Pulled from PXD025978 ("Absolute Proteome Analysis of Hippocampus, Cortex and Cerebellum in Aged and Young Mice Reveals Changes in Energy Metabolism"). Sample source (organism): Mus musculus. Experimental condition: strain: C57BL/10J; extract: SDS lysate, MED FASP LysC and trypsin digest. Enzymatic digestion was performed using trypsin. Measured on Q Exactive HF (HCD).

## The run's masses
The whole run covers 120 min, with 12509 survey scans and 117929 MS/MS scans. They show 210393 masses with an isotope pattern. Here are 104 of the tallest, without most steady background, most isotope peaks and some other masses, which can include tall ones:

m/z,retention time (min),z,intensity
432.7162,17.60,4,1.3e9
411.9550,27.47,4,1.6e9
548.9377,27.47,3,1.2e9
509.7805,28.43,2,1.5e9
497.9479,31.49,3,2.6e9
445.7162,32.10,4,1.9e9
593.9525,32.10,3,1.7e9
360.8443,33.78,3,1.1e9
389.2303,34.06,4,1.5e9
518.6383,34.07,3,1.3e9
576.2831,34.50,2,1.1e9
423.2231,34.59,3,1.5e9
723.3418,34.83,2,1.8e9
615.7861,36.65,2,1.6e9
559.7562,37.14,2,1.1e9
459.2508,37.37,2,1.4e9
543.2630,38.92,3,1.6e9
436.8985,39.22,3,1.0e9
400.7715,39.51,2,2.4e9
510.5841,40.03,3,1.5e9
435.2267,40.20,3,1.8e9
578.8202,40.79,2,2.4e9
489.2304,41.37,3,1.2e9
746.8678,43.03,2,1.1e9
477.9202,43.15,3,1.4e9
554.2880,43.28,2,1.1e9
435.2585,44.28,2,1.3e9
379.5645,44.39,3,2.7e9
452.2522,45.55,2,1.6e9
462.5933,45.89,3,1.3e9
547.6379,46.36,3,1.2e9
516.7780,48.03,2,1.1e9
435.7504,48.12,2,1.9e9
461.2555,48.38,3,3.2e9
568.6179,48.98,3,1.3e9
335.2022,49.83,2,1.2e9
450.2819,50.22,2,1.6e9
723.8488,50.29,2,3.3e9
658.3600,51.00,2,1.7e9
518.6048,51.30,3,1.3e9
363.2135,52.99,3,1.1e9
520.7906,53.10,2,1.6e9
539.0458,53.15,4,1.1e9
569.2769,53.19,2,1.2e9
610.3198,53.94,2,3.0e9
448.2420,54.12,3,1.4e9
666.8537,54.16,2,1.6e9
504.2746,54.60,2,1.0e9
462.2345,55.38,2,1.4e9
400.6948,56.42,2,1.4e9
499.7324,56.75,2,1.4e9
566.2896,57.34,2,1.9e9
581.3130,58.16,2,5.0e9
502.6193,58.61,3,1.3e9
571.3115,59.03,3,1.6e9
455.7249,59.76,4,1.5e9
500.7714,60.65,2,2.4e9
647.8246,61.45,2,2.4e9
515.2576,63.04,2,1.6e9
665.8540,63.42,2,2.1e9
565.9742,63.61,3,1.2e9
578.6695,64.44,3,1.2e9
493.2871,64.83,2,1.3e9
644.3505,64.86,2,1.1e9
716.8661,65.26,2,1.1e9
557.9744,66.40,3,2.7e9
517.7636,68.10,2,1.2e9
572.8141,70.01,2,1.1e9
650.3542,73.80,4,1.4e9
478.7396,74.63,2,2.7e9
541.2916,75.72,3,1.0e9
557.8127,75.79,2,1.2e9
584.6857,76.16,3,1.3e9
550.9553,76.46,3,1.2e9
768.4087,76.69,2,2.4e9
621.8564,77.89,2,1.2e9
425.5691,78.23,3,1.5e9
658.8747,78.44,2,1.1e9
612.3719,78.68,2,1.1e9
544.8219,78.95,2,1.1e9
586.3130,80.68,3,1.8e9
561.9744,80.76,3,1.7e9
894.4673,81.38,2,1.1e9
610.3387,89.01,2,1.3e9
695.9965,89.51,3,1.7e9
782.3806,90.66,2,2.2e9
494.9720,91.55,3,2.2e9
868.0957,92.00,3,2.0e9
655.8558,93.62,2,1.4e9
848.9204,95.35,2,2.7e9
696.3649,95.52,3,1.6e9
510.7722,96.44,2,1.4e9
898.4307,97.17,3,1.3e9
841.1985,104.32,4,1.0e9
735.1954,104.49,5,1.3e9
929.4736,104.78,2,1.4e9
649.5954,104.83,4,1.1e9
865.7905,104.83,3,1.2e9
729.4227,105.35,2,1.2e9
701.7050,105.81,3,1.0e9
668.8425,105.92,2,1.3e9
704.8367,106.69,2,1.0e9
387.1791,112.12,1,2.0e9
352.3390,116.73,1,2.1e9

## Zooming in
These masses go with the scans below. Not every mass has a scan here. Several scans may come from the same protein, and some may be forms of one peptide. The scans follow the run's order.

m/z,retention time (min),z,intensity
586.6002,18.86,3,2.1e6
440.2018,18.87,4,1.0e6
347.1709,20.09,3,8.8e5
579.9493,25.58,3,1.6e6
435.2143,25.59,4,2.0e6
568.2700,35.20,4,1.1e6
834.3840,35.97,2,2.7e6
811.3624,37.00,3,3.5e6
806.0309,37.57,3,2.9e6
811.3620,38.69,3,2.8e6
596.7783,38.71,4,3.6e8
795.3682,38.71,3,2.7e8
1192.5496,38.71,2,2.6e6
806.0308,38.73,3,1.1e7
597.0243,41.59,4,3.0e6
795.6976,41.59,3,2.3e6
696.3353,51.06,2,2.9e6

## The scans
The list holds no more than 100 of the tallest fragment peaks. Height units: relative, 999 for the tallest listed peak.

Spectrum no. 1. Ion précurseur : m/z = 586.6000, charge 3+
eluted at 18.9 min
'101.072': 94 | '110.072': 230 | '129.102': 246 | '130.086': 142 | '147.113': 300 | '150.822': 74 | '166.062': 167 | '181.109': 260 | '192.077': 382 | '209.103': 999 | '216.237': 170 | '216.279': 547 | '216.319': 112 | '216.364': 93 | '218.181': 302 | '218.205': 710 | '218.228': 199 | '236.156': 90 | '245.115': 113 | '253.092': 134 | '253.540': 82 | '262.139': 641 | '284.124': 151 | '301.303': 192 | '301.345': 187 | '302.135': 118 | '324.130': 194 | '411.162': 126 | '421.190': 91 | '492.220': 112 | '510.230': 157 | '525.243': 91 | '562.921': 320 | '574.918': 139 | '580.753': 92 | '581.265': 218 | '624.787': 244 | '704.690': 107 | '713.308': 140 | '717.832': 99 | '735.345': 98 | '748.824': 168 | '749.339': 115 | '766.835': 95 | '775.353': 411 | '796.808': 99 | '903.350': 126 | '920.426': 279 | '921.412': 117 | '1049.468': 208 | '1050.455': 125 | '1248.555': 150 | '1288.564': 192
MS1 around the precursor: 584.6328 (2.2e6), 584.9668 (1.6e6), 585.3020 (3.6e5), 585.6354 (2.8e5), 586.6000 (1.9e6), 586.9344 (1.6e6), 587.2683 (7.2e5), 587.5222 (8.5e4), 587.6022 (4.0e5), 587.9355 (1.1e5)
Leading candidate: AHDSVAQEGQCRVDDK
How sure: very strong
From: Ubiquitin carboxyl-terminal hydrolase isozyme L1 (Uchl1, Q9R0P9)
Peaks accounted for: immonium Q = 101.072; immonium H = 110.072; y1-H2O = 129.102; y1-NH3 = 130.086; y1 = 147.113; a2 = 181.109; b2 = 209.103; y2-NH3 = 245.115; int. HD = 253.092; y2 = 262.139; int. DSV-H2O = 284.124; int. DSV = 302.135; b3 = 324.130; b4 = 411.162; b5-H2O = 492.220; b5 = 510.230; y9(2+) = 525.243; y15(3+) = 562.921; y10-NH3(2+) = 580.753; b6 = 581.265; y11(2+) = 624.787; y13(2+) = 717.832; y6 = 735.345; b14(2+) = 748.824; y14-NH3(2+) = 766.835; y14(2+) = 775.353; y8 = 920.426; y9 = 1049.468; y11 = 1248.555

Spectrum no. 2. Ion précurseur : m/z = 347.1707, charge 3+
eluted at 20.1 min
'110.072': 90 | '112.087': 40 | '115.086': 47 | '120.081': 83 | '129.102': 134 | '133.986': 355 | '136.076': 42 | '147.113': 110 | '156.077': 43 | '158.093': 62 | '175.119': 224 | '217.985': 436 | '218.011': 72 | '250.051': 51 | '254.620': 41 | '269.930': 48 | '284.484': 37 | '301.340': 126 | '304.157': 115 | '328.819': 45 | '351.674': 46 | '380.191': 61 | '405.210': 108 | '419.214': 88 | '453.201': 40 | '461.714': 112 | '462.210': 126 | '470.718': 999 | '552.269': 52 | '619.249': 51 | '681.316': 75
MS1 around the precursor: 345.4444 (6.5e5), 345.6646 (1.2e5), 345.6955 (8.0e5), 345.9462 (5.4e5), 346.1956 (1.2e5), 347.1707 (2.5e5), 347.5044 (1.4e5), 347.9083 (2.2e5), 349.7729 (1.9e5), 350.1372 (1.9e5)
Leading candidate: VCREFTER
How sure: very strong
From: Ubiquitin carboxyl-terminal hydrolase isozyme L1 (Uchl1, Q9R0P9)
Peaks accounted for: immonium R-NH3 = 112.087; immonium F = 120.081; y1-NH3 = 158.093; y1 = 175.119; y2 = 304.157; y3 = 405.210; y6(2+) = 419.214; y7-H2O(2+) = 461.714; y7-NH3(2+) = 462.210; y7(2+) = 470.718; y4 = 552.269; y5 = 681.316

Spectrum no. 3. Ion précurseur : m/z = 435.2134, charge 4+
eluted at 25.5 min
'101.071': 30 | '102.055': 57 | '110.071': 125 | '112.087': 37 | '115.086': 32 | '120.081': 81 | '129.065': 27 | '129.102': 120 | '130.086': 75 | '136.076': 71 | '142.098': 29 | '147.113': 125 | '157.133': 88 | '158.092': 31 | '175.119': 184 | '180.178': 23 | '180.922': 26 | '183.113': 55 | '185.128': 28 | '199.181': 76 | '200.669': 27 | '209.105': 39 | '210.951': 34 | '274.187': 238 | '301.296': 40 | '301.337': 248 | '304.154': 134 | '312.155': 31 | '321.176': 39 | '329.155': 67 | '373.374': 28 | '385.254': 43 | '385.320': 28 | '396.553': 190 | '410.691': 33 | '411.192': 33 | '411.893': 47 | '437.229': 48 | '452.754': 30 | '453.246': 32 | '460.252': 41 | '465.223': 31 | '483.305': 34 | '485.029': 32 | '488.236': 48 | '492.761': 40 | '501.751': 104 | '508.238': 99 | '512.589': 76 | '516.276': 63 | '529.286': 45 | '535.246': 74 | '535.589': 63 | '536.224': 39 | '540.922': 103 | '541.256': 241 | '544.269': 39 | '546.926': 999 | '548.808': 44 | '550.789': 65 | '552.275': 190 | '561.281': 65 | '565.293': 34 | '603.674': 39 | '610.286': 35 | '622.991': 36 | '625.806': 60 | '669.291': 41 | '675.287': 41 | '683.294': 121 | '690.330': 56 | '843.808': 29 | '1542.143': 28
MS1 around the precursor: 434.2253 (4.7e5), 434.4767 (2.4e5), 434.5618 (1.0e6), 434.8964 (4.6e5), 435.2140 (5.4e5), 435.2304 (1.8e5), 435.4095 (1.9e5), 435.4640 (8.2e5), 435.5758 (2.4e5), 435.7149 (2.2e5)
Leading candidate: VCREFTEREQGEVR
How sure: very strong
From: Ubiquitin carboxyl-terminal hydrolase isozyme L1 (Uchl1, Q9R0P9)
Peaks accounted for: immonium Q = 101.071; immonium E = 102.055; immonium R-NH3 = 112.087; immonium F = 120.081; y1-NH3 = 158.092; y1 = 175.119; y2 = 274.187; y7(2+) = 437.229; y4 = 460.252; y8(2+) = 501.751; y12(3+) = 512.589; int. CREF = 536.224; y13(3+) = 546.926; y9(2+) = 552.275; y10(2+) = 625.806; y11(2+) = 690.330

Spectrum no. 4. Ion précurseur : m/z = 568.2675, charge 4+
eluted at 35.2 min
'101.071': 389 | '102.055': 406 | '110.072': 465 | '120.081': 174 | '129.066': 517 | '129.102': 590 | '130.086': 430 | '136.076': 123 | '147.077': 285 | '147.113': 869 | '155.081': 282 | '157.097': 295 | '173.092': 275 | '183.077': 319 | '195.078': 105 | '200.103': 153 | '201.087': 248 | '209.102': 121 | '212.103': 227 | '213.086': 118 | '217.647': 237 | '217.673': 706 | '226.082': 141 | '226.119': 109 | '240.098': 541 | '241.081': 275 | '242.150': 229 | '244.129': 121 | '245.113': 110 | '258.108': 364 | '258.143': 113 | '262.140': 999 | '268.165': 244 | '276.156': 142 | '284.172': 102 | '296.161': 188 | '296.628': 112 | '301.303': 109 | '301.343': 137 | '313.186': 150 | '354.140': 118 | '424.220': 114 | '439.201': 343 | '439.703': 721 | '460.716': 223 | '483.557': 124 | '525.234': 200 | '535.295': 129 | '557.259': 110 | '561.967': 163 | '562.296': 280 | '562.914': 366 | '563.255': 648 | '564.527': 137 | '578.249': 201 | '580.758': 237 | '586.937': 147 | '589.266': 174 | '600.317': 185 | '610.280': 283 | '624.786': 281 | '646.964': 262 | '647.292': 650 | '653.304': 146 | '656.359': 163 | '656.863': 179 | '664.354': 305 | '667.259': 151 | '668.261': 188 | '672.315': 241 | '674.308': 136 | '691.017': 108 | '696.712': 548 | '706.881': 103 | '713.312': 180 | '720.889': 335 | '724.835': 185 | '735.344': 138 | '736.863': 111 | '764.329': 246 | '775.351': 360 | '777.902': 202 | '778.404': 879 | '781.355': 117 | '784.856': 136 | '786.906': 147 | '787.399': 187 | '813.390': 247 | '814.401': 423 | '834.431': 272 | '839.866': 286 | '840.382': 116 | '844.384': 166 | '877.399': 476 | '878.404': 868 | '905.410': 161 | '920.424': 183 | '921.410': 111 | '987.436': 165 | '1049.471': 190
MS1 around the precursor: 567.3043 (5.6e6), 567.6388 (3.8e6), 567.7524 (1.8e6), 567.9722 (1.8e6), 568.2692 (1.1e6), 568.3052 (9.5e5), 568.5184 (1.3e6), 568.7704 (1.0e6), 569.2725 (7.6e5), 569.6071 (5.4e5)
Against scan 1, the neutral mass is about 512.26 Da heavier. Shared peaks include scan 1's y1, y2, y6, y8, y9, y9(2+), y11(2+) and y14(2+).
Leading candidate: EAIQAAHDSVAQEGQCRVDDK
How sure: very strong
From: Ubiquitin carboxyl-terminal hydrolase isozyme L1 (Uchl1, Q9R0P9)
Peaks accounted for: immonium Q = 101.071; a1 = 102.055; immonium H = 110.072; y1-H2O = 129.102; y1-NH3 = 130.086; y1 = 147.113; a2 = 173.092; b2-H2O = 183.077; b2 = 201.087; y2-H2O = 244.129; y2-NH3 = 245.113; int. SVA = 258.143; y2 = 262.140; b3-H2O = 296.161; int. AIQ = 313.186; b4-H2O = 424.220; y8(2+) = 460.716; y9(2+) = 525.234; y10-NH3(2+) = 580.758; y10(2+) = 589.266; y17(3+) = 610.280; y11(2+) = 624.786; y6 = 735.344; y14(2+) = 775.351; b9-H2O = 905.410; y8 = 920.424; y9 = 1049.471

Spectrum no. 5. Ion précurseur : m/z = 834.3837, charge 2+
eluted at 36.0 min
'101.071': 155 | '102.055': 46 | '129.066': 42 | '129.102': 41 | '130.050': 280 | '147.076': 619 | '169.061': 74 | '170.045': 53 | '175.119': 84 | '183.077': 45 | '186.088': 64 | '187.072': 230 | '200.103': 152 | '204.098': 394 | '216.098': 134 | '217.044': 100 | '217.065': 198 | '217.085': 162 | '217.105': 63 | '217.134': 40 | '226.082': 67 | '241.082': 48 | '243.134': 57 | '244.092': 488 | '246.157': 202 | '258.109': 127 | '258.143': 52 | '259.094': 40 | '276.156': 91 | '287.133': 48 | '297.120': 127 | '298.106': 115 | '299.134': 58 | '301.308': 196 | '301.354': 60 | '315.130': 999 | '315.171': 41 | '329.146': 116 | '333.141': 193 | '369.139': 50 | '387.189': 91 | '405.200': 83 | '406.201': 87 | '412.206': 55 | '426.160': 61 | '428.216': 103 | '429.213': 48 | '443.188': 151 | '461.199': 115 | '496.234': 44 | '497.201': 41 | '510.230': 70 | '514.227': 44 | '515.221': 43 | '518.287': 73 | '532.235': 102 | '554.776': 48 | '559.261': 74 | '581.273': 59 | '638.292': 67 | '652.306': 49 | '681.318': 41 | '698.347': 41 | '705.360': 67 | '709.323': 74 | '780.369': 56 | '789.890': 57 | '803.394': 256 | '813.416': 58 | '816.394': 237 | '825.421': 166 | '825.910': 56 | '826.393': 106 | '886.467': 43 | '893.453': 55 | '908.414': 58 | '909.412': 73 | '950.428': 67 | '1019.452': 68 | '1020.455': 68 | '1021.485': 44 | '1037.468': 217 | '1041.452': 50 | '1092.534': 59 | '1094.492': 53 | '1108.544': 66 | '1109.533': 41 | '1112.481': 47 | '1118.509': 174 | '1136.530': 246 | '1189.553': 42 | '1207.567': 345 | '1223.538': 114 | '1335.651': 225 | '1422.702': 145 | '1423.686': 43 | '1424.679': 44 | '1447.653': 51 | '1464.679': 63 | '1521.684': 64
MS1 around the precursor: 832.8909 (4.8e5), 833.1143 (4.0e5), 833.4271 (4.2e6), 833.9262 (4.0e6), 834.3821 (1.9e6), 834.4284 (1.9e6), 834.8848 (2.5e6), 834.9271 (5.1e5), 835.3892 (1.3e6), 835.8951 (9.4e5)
Leading candidate: NEAIQAAHDSVAQEGQ
How sure: very strong
From: Ubiquitin carboxyl-terminal hydrolase isozyme L1 (Uchl1, Q9R0P9)
Peaks accounted for: immonium Q = 101.071; immonium E = 102.055; y1-H2O = 129.066; y1-NH3 = 130.050; y1 = 147.076; y2-H2O = 186.088; y2-NH3 = 187.072; int. QA = 200.103; y2 = 204.098; a2 = 216.098; b2-H2O = 226.082; b2 = 244.092; int. QE = 258.109; int. SVA = 258.143; a3 = 287.133; b3-H2O = 297.120; b3-NH3 = 298.106; b3 = 315.130; int. AQE = 329.146; y3 = 333.141; b4 = 428.216; y4-H2O = 443.188; y4 = 461.199; b10-H2O(2+) = 510.230; y5-H2O = 514.227; y5 = 532.235; b7-NH3 = 681.318; b7 = 698.347; b9 = 950.428; b10-H2O = 1019.452; b10-NH3 = 1020.455; b10 = 1037.468; y10 = 1041.452; y11-H2O = 1094.492; a11 = 1108.544; y11 = 1112.481; b11-H2O = 1118.509; b11 = 1136.530; b12-H2O = 1189.553; b12 = 1207.567; y12-NH3 = 1223.538; b13 = 1335.651; y14 = 1424.679; b14-NH3 = 1447.653; b14 = 1464.679; b15 = 1521.684

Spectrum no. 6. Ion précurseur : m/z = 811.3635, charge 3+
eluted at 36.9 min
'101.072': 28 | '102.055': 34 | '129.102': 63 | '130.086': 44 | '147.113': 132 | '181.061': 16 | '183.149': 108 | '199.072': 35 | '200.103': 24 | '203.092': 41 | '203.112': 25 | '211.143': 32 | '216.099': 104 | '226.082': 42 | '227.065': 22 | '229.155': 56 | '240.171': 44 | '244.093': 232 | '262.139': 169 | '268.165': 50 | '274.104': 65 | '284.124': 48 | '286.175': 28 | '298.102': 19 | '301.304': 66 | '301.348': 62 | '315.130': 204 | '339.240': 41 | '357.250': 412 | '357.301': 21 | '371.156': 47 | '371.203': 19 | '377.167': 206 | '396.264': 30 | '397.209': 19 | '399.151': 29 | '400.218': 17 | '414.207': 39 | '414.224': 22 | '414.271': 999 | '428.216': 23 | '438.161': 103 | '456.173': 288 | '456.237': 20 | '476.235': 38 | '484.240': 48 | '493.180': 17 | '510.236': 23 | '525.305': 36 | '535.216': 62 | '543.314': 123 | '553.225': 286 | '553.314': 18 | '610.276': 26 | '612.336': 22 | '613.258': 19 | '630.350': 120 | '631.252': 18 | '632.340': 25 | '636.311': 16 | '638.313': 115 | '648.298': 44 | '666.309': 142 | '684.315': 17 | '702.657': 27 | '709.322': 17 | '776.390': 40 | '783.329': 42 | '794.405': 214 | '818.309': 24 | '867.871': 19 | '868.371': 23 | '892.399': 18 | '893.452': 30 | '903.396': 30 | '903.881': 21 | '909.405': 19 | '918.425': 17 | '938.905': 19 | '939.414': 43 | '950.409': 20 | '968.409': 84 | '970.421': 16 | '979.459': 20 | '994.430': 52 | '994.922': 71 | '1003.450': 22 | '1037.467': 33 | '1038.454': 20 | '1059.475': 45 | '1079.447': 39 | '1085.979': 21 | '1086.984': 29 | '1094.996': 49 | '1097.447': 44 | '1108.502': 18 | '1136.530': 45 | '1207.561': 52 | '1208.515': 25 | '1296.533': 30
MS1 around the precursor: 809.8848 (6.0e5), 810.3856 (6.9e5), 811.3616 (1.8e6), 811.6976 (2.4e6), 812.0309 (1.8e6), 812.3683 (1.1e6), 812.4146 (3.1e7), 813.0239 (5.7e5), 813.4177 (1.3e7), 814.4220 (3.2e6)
Relative to scan 1, this peptide measures about 674.29 Da heavier. Recurring here: that scan's y1 and y2. Shifted by that mass, divided by the ion's charge: that scan's b14(2+) to 1085.979 (b20(2+) here).
Leading candidate: NEAIQAAHDSVAQEGQC[+47.9847]RVDDK
How sure: strong
From: Ubiquitin carboxyl-terminal hydrolase isozyme L1 (Uchl1, Q9R0P9)
Peaks accounted for: immonium Q = 101.072; immonium E = 102.055; y1-H2O = 129.102; y1-NH3 = 130.086; y1 = 147.113; a2 = 216.099; b2-H2O = 226.082; b2-NH3 = 227.065; b2 = 244.093; y2 = 262.139; b3-NH3 = 298.102; b3 = 315.130; int. RVD = 371.203; y3 = 377.167; a4 = 400.218; b4 = 428.216; y4 = 476.235; int. GQC[+47.9847]R = 493.180; b10-H2O(2+) = 510.236; b6-NH3 = 610.276; y10(2+) = 613.258; y5 = 632.340; y6 = 783.329; y15(2+) = 867.871; y15(2+) isotope = 868.371; y16(2+) = 903.396; y17(2+) = 938.905; y8-H2O = 950.409; y8 = 968.409; b18-NH3(2+) = 970.421; y18-NH3(2+) = 994.430; b10 = 1037.467; y19(2+) = 1059.475; y9-H2O = 1079.447; b20(2+) = 1085.979; y20(2+) = 1094.996; y9 = 1097.447; b11 = 1136.530; b12 = 1207.561; y11 = 1296.533

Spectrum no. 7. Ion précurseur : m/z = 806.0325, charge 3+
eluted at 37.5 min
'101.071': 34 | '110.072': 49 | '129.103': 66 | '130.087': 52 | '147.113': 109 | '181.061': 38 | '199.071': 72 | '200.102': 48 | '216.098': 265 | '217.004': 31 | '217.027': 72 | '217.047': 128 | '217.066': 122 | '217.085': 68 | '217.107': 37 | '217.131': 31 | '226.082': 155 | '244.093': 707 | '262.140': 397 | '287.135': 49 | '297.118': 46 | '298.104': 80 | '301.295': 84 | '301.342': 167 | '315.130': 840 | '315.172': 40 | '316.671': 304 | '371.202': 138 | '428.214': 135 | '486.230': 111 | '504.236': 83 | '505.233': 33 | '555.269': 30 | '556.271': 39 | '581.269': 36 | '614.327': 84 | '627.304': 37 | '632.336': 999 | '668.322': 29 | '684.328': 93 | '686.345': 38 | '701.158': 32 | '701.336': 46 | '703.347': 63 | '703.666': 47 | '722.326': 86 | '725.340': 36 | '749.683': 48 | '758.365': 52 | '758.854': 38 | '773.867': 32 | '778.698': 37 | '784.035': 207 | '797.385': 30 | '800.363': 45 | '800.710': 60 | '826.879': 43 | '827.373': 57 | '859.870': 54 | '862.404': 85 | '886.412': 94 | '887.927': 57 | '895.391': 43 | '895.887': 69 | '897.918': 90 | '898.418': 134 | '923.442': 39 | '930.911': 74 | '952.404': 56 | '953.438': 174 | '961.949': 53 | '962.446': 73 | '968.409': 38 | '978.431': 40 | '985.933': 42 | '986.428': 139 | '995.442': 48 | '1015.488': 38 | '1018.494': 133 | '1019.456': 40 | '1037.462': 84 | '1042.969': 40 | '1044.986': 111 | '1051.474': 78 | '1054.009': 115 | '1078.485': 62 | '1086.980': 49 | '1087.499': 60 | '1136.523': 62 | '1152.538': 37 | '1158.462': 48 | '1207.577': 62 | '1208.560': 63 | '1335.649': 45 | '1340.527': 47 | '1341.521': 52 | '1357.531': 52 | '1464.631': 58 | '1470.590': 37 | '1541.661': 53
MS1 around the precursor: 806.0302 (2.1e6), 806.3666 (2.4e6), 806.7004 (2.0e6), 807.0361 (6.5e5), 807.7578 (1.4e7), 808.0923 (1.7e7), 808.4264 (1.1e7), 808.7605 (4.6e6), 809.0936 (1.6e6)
Against scan 6, this peptide measures about 15.99 Da lighter. The peaks in common include that scan's b3, b4, b10, b11, b12, y1, y2 and y5. Shifted by that mass, divided by the ion's charge: that scan's y8 to 952.404, y15(2+) to 859.870, y17(2+) to 930.911, y19(2+) to 1051.474.
Leading candidate: NEAIQAAHDSVAQEGQC[+31.9898]RVDDK
How sure: moderate
From: Ubiquitin carboxyl-terminal hydrolase isozyme L1 (Uchl1, Q9R0P9), if the peptide is right
Peaks accounted for: immonium Q = 101.071; immonium H = 110.072; y1-H2O = 129.103; y1-NH3 = 130.087; y1 = 147.113; int. QA = 200.102; a2 = 216.098; b2-H2O = 226.082; b2 = 244.093; y2 = 262.140; a3 = 287.135; b3-H2O = 297.118; b3-NH3 = 298.104; b3 = 315.130; y5(2+) = 316.671; int. RVD = 371.202; b4 = 428.214; int. RVDD = 486.230; b5 = 556.271; y5-H2O = 614.327; b6 = 627.304; y5 = 632.336; b13(2+) = 668.322; p-NH3(3+) = 800.363; y15(2+) = 859.870; y7 = 895.391; y17(2+) = 930.911; y8 = 952.404; y18-H2O(2+) = 985.933; y18-NH3(2+) = 986.428; b10-H2O = 1019.456; b10 = 1037.462; y19-NH3(2+) = 1042.969; y19(2+) = 1051.474; y20-NH3(2+) = 1078.485; b11 = 1136.523; b12 = 1207.577

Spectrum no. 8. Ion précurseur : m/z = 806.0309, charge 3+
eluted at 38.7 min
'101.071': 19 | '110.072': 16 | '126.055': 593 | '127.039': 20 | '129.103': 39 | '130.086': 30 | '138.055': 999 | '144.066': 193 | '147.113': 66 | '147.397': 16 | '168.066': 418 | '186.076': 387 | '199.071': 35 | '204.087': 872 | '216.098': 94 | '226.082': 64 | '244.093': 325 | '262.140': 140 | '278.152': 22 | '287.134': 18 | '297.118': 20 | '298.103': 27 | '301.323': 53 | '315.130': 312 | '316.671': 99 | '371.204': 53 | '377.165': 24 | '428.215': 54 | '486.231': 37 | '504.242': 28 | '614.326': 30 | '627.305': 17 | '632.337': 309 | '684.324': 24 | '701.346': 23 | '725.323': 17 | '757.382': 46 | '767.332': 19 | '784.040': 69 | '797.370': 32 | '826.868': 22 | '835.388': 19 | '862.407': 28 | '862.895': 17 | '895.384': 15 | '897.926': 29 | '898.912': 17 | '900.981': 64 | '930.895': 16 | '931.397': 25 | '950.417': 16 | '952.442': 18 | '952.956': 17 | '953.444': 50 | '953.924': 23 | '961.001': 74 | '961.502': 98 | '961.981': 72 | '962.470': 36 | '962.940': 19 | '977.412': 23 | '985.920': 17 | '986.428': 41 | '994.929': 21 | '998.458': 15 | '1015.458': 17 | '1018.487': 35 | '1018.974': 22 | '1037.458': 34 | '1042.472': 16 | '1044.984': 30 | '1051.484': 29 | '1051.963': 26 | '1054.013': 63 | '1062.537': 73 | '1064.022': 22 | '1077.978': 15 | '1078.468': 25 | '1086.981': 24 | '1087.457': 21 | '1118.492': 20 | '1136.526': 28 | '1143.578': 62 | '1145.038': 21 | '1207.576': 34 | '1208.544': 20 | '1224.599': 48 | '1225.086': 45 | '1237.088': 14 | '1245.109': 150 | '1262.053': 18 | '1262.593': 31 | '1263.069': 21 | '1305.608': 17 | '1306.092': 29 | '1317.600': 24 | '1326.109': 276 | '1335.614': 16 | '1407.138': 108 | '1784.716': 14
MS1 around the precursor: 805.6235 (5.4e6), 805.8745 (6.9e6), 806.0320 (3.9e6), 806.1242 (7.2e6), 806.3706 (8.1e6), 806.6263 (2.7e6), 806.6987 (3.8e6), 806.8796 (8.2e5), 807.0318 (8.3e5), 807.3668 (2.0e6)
Against scan 6, this peptide measures about 16.00 Da lighter. Recurring here: scan 6's b4, b10, b11, b12, y1, y2, y3 and y5. Shifted by that mass, divided by the ion's charge: that scan's b20(2+) to 1077.978, y6 to 767.332, y17(2+) to 930.895, y19(2+) to 1051.484, y20(2+) to 1086.981.
Leading candidate: NEAIQAAHDSVAQEGQC[+31.9898]RVDDK
How sure: strong
From: Ubiquitin carboxyl-terminal hydrolase isozyme L1 (Uchl1, Q9R0P9)
Peaks accounted for: immonium Q = 101.071; immonium H = 110.072; y1-H2O = 129.103; y1-NH3 = 130.086; y1 = 147.113; a2 = 216.098; b2-H2O = 226.082; b2 = 244.093; y2 = 262.140; a3 = 287.134; b3-H2O = 297.118; b3-NH3 = 298.103; b3 = 315.130; y5(2+) = 316.671; int. RVD = 371.204; y3 = 377.165; b4 = 428.215; int. RVDD = 486.231; y5-H2O = 614.326; b6 = 627.305; y5 = 632.337; y13-NH3(2+) = 725.323; y6 = 767.332; y7 = 895.384; y17(2+) = 930.895; y17(2+) isotope = 931.397; b9 = 950.417; y18-H2O(2+) = 985.920; y18-NH3(2+) = 986.428; y18(2+) = 994.929; b10 = 1037.458; y19-H2O(2+) = 1042.472; y19(2+) = 1051.484; b20(2+) = 1077.978; y20-NH3(2+) = 1078.468; y20(2+) = 1086.981; b11 = 1136.526; b12 = 1207.576; p(2+) = 1208.544; b13-H2O = 1317.600; b13 = 1335.614; b17 = 1784.716

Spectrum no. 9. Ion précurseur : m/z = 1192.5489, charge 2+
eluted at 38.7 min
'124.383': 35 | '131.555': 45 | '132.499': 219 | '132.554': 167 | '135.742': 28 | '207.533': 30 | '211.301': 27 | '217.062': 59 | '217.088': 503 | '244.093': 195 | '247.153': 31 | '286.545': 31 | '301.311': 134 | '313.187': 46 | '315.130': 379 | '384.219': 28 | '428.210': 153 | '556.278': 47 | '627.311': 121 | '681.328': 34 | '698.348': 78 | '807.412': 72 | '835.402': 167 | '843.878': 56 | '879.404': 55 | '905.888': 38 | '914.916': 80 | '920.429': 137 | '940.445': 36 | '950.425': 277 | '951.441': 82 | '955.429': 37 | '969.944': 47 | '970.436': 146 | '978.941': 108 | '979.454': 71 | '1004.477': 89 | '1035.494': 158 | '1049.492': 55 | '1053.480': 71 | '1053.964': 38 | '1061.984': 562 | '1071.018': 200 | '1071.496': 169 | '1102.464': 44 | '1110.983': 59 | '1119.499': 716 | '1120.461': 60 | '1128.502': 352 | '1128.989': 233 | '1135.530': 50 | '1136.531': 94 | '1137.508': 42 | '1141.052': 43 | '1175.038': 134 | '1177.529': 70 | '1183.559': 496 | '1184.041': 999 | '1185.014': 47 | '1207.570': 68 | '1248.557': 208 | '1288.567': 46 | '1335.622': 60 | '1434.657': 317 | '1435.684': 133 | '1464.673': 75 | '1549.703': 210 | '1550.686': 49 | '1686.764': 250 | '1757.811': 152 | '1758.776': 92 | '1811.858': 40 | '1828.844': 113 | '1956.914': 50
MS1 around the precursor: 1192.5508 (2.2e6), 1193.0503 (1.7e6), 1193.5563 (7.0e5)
Against scan 8, the neutral mass is about 31.99 Da lighter. Shared peaks include scan 8's b2, b3, b4, b6, b9, b11, b12 and b13. Shifted by that mass, divided by the ion's charge: scan 8's b20(2+) to 1061.984, y17(2+) to 914.916, y18(2+) to 978.941, y19(2+) to 1035.494.
Leading candidate: NEAIQAAHDSVAQEGQCRVDDK
How sure: very strong
From: Ubiquitin carboxyl-terminal hydrolase isozyme L1 (Uchl1, Q9R0P9)
Peaks accounted for: b2 = 244.093; int. AIQ = 313.187; b3 = 315.130; b4 = 428.210; b5 = 556.278; b6 = 627.311; b7-NH3 = 681.328; b7 = 698.348; a8 = 807.412; b8 = 835.402; y15(2+) = 843.878; y16(2+) = 879.404; y17(2+) = 914.916; y8 = 920.429; b9 = 950.425; y18-H2O(2+) = 969.944; y18-NH3(2+) = 970.436; y18(2+) = 978.941; b19(2+) = 1004.477; y19(2+) = 1035.494; b20-NH3(2+) = 1053.480; b20(2+) = 1061.984; y20(2+) = 1071.018; b21-NH3(2+) = 1110.983; b21(2+) = 1119.499; y21(2+) = 1135.530; b11 = 1136.531; y10 = 1177.529; p-H2O(2+) = 1183.559; p-NH3(2+) = 1184.041; b12 = 1207.570; y11 = 1248.557; b13 = 1335.622; y13 = 1434.657; b14 = 1464.673; y14 = 1549.703; y15 = 1686.764; y16 = 1757.811; y17 = 1828.844; y18 = 1956.914

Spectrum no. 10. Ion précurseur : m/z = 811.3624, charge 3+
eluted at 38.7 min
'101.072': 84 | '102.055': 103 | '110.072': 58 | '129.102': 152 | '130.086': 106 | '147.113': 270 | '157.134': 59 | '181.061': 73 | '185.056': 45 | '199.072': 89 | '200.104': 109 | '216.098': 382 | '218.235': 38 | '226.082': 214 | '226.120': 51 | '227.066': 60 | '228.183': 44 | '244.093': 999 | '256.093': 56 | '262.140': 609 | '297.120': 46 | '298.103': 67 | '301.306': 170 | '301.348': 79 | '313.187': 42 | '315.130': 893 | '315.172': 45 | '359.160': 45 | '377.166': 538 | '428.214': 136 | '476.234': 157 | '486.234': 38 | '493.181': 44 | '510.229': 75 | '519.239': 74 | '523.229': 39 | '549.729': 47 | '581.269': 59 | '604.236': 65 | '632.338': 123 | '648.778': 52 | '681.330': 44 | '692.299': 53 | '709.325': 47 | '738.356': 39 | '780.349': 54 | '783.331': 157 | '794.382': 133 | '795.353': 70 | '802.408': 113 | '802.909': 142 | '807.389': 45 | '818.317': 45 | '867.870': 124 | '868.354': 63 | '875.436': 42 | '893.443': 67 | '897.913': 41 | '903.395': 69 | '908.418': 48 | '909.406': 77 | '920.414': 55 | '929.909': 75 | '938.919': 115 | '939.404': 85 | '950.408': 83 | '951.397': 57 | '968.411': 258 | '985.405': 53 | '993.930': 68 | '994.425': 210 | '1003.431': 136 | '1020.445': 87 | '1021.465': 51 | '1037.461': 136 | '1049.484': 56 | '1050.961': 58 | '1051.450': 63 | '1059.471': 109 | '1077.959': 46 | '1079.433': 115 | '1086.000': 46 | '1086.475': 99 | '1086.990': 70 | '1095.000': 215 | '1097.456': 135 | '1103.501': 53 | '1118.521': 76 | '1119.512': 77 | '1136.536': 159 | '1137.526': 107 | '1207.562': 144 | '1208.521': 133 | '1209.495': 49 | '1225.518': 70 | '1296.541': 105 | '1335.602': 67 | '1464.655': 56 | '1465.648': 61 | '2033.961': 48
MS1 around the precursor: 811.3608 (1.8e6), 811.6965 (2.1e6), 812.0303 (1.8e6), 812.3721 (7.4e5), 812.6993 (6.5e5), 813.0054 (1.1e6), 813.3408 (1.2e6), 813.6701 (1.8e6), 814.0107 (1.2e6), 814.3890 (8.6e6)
The same precursor as scan 6, but 2 min later. Shared peaks include that scan's y8, y9, y11, y15(2+), y16(2+), y17(2+), y19(2+) and y20(2+).
Leading candidate: NEAIQAAHDSVAQEGQC[+47.9847]RVDDK
How sure: strong
From: Ubiquitin carboxyl-terminal hydrolase isozyme L1 (Uchl1, Q9R0P9)
Peaks accounted for: immonium Q = 101.072; immonium E = 102.055; immonium H = 110.072; y1-H2O = 129.102; y1-NH3 = 130.086; y1 = 147.113; int. QA = 200.104; a2 = 216.098; b2-H2O = 226.082; b2-NH3 = 227.066; b2 = 244.093; y2 = 262.140; b3-H2O = 297.120; b3-NH3 = 298.103; int. AIQ = 313.187; b3 = 315.130; y3-H2O = 359.160; y3 = 377.166; b4 = 428.214; y4 = 476.234; int. RVDD = 486.234; int. GQC[+47.9847]R = 493.181; b10-H2O(2+) = 510.229; b10(2+) = 519.239; y5 = 632.338; y11(2+) = 648.778; b7-NH3 = 681.330; y6 = 783.331; y15(2+) = 867.870; y16(2+) = 903.395; y17-H2O(2+) = 929.909; y17(2+) = 938.919; y8-H2O = 950.408; y8-NH3 = 951.397; y8 = 968.411; y18-H2O(2+) = 993.930; y18-NH3(2+) = 994.425; b10-NH3 = 1020.445; b10 = 1037.461; y19-NH3(2+) = 1050.961; y19(2+) = 1059.471; y9-H2O = 1079.433; y20-H2O(2+) = 1086.000; y20-NH3(2+) = 1086.475; y20(2+) = 1095.000; y9 = 1097.456; b11-H2O = 1118.521; b11-NH3 = 1119.512; b11 = 1136.536; b12 = 1207.562; y10 = 1225.518; y11 = 1296.541; b14 = 1464.655; b14 isotope = 1465.648

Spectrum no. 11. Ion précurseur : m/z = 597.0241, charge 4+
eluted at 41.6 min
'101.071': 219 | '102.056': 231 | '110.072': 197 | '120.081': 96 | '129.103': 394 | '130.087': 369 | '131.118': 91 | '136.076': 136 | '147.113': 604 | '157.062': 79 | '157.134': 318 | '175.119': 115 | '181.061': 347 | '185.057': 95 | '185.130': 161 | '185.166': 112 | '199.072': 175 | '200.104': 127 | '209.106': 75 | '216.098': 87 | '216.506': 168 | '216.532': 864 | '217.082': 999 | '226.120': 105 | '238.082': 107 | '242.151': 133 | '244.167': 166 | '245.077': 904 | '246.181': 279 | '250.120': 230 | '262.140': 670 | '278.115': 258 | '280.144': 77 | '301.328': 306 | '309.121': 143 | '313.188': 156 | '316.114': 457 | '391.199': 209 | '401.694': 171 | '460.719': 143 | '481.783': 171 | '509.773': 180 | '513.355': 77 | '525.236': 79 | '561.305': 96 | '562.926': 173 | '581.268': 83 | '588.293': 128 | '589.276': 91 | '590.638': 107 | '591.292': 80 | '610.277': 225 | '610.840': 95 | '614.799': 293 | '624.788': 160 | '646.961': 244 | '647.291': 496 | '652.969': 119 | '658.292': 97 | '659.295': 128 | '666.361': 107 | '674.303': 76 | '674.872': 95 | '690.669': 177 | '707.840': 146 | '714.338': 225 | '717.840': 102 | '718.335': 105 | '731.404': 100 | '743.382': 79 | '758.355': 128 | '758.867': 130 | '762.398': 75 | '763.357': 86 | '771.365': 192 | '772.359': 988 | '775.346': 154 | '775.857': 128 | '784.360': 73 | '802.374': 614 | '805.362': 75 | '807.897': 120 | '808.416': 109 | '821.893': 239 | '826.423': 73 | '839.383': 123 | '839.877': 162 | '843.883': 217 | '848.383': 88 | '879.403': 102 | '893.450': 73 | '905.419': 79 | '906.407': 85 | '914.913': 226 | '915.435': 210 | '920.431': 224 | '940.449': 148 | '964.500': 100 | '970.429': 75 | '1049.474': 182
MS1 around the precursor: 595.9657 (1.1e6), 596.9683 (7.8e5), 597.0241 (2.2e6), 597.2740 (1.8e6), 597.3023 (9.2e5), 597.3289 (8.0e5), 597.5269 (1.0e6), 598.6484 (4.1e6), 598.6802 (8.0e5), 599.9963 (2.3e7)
Compared with scan 9, the neutral mass is about 0.98 Da heavier. Recurring here: that scan's y8, y15(2+), y16(2+) and y17(2+). Shifted by that mass: scan 9's b2 to 245.077, b3 to 316.114.
Leading candidate: N[+0.9840]EAIQAAHDSVAQEGQCRVDDK
How sure: very strong
From: Ubiquitin carboxyl-terminal hydrolase isozyme L1 (Uchl1, Q9R0P9)
Peaks accounted for: immonium Q = 101.071; immonium E = 102.056; immonium H = 110.072; y1-H2O = 129.103; y1-NH3 = 130.087; y1 = 147.113; a2 = 217.082; b2 = 245.077; y2 = 262.140; int. AAH = 280.144; int. AIQ = 313.188; b3 = 316.114; y8(2+) = 460.719; y9(2+) = 525.236; y15(3+) = 562.926; y10(2+) = 589.276; y17(3+) = 610.277; y11(2+) = 624.788; y18(3+) = 652.969; y19(3+) = 690.669; y20(3+) = 714.338; y13(2+) = 717.840; y13(2+) isotope = 718.335; y14(2+) = 775.346; y15(2+) = 843.883; y16(2+) = 879.403; y17-NH3(2+) = 906.407; y17(2+) = 914.913; y8 = 920.431; y18-NH3(2+) = 970.429; y9 = 1049.474

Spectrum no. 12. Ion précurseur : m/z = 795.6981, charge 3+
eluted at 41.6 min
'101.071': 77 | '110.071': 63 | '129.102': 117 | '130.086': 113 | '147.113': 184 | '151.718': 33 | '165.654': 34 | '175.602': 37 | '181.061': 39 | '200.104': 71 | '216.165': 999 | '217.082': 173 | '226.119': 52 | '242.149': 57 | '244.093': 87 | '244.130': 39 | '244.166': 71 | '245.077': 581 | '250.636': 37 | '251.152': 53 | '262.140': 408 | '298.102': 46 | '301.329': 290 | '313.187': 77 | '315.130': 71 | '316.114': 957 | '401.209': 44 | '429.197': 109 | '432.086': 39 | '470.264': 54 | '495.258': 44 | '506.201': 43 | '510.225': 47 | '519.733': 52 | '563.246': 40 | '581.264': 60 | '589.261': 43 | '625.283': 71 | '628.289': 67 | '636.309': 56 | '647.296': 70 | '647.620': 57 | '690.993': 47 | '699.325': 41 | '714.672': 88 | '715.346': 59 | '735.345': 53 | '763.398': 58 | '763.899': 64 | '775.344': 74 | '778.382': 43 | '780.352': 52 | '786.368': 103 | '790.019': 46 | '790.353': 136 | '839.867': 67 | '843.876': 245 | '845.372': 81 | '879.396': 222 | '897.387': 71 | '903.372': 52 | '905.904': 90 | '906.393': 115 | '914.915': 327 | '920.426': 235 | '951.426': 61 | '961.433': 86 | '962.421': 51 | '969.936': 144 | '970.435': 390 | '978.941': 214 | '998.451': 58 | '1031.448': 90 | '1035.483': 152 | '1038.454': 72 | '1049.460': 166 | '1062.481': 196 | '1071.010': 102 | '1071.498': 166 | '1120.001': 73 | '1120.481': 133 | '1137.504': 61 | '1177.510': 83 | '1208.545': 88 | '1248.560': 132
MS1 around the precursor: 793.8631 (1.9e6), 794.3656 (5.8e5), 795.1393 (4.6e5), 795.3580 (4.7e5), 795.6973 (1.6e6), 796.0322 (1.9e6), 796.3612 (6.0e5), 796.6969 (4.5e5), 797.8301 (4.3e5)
The same neutral mass as scan 11, at another charge and at about the same time. Recurring here: that scan's y2, y8, y9, y10(2+), y14(2+), y15(2+), y16(2+) and y17(2+).
Leading candidate: N[+0.9840]EAIQAAHDSVAQEGQCRVDDK
How sure: very strong
From: Ubiquitin carboxyl-terminal hydrolase isozyme L1 (Uchl1, Q9R0P9)
Peaks accounted for: immonium Q = 101.071; immonium H = 110.071; y1-H2O = 129.102; y1-NH3 = 130.086; y1 = 147.113; int. QA = 200.104; a2 = 217.082; int. IQ = 242.149; y2-H2O = 244.130; b2 = 245.077; y2 = 262.140; b3-H2O = 298.102; int. AIQ = 313.187; int. QEG = 315.130; b3 = 316.114; b4 = 429.197; b10(2+) = 519.733; y10(2+) = 589.261; b6 = 628.289; b7 = 699.325; y6 = 735.345; y14(2+) = 775.344; p-NH3(3+) = 790.019; y15(2+) = 843.876; y16(2+) = 879.396; y17-H2O(2+) = 905.904; y17-NH3(2+) = 906.393; y17(2+) = 914.915; y8 = 920.426; b9 = 951.426; y18-H2O(2+) = 969.936; y18-NH3(2+) = 970.435; y18(2+) = 978.941; y9-H2O = 1031.448; y19(2+) = 1035.483; b10 = 1038.454; y9 = 1049.460; b20(2+) = 1062.481; y20(2+) = 1071.010; b21(2+) = 1120.001; b11-NH3 = 1120.481; b11 = 1137.504; y10 = 1177.510; b12 = 1208.545; y11 = 1248.560

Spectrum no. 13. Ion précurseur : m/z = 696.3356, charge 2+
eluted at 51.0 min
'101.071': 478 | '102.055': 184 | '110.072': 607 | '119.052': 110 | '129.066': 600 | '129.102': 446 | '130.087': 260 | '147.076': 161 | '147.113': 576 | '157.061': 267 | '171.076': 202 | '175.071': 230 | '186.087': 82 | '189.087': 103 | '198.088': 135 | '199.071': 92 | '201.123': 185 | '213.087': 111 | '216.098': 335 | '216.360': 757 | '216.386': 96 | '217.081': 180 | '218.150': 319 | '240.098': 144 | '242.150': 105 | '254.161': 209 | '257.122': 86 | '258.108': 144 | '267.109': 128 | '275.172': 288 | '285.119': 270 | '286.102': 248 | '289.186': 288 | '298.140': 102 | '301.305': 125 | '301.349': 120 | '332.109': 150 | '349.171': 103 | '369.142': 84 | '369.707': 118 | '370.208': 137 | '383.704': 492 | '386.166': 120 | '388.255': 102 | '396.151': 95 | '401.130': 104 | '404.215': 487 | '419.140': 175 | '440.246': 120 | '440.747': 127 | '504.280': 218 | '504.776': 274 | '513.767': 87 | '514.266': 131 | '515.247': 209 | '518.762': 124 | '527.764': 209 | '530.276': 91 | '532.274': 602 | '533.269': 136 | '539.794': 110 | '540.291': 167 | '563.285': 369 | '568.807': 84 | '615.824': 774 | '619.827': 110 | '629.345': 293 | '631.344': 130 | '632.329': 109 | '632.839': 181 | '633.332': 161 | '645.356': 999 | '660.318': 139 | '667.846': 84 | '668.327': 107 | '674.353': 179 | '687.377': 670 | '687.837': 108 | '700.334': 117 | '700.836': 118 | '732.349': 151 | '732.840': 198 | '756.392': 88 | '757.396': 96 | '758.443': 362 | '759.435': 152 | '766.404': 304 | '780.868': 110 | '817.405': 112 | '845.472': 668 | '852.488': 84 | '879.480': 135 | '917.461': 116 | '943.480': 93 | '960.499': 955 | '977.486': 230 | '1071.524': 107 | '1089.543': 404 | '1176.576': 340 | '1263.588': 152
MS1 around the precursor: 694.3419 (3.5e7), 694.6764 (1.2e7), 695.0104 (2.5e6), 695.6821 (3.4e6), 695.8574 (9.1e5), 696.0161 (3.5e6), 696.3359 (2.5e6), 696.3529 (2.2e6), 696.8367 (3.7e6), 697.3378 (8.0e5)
Leading candidate: GASSEDSLLQDAAK
How sure: very strong
From: Ubiquitin carboxyl-terminal hydrolase isozyme L1 (Uchl1, Q9R0P9)
Peaks accounted for: a2 = 101.071; immonium E = 102.055; b2 = 129.066; y1-H2O = 129.102; y1-NH3 = 130.087; y1 = 147.113; b3-H2O = 198.088; y2-NH3 = 201.123; b3 = 216.098; y2 = 218.150; int. DAA = 258.108; b4-H2O = 285.119; y3 = 289.186; int. SED = 332.109; int. QDAA = 386.166; y4 = 404.215; int. SSED = 419.140; y5-H2O = 514.266; y5-NH3 = 515.247; y5 = 532.274; y6 = 645.356; y7 = 758.443; y8 = 845.472; y9-NH3 = 943.480; y9 = 960.499; y10-H2O = 1071.524; y10 = 1089.543; y11 = 1176.576

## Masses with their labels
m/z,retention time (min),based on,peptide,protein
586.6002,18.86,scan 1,AHDSVAQEGQCRVDDK,Uchl1
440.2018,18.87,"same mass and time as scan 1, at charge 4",AHDSVAQEGQCRVDDK,Uchl1
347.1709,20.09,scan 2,VCREFTER,Uchl1
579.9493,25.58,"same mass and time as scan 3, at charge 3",VCREFTEREQGEVR,Uchl1
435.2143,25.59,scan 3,VCREFTEREQGEVR,Uchl1
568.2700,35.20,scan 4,EAIQAAHDSVAQEGQCRVDDK,Uchl1
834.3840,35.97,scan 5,NEAIQAAHDSVAQEGQ,Uchl1
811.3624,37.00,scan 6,NEAIQAAHDSVAQEGQC[+47.9847]RVDDK,Uchl1
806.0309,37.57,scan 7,NEAIQAAHDSVAQEGQC[+31.9898]RVDDK (uncertain),"Uchl1, if the peptide is right"
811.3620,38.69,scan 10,NEAIQAAHDSVAQEGQC[+47.9847]RVDDK,Uchl1
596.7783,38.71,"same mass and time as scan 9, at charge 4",NEAIQAAHDSVAQEGQCRVDDK,Uchl1
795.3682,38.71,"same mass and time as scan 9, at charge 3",NEAIQAAHDSVAQEGQCRVDDK,Uchl1
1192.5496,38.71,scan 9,NEAIQAAHDSVAQEGQCRVDDK,Uchl1
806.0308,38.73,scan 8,NEAIQAAHDSVAQEGQC[+31.9898]RVDDK,Uchl1
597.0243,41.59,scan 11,N[+0.9840]EAIQAAHDSVAQEGQCRVDDK,Uchl1
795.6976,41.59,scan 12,N[+0.9840]EAIQAAHDSVAQEGQCRVDDK,Uchl1
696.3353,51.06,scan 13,GASSEDSLLQDAAK,Uchl1

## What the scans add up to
- Scans 1, 2, 3, 4, 5, 6, 8, 9, 10, 11, 12 and 13: 7 peptides of Ubiquitin carboxyl-terminal hydrolase isozyme L1 (Uchl1, Q9R0P9). These scans cover residues 136-157 and 186-213 of its 223 residues. Scan 7 may belong here too.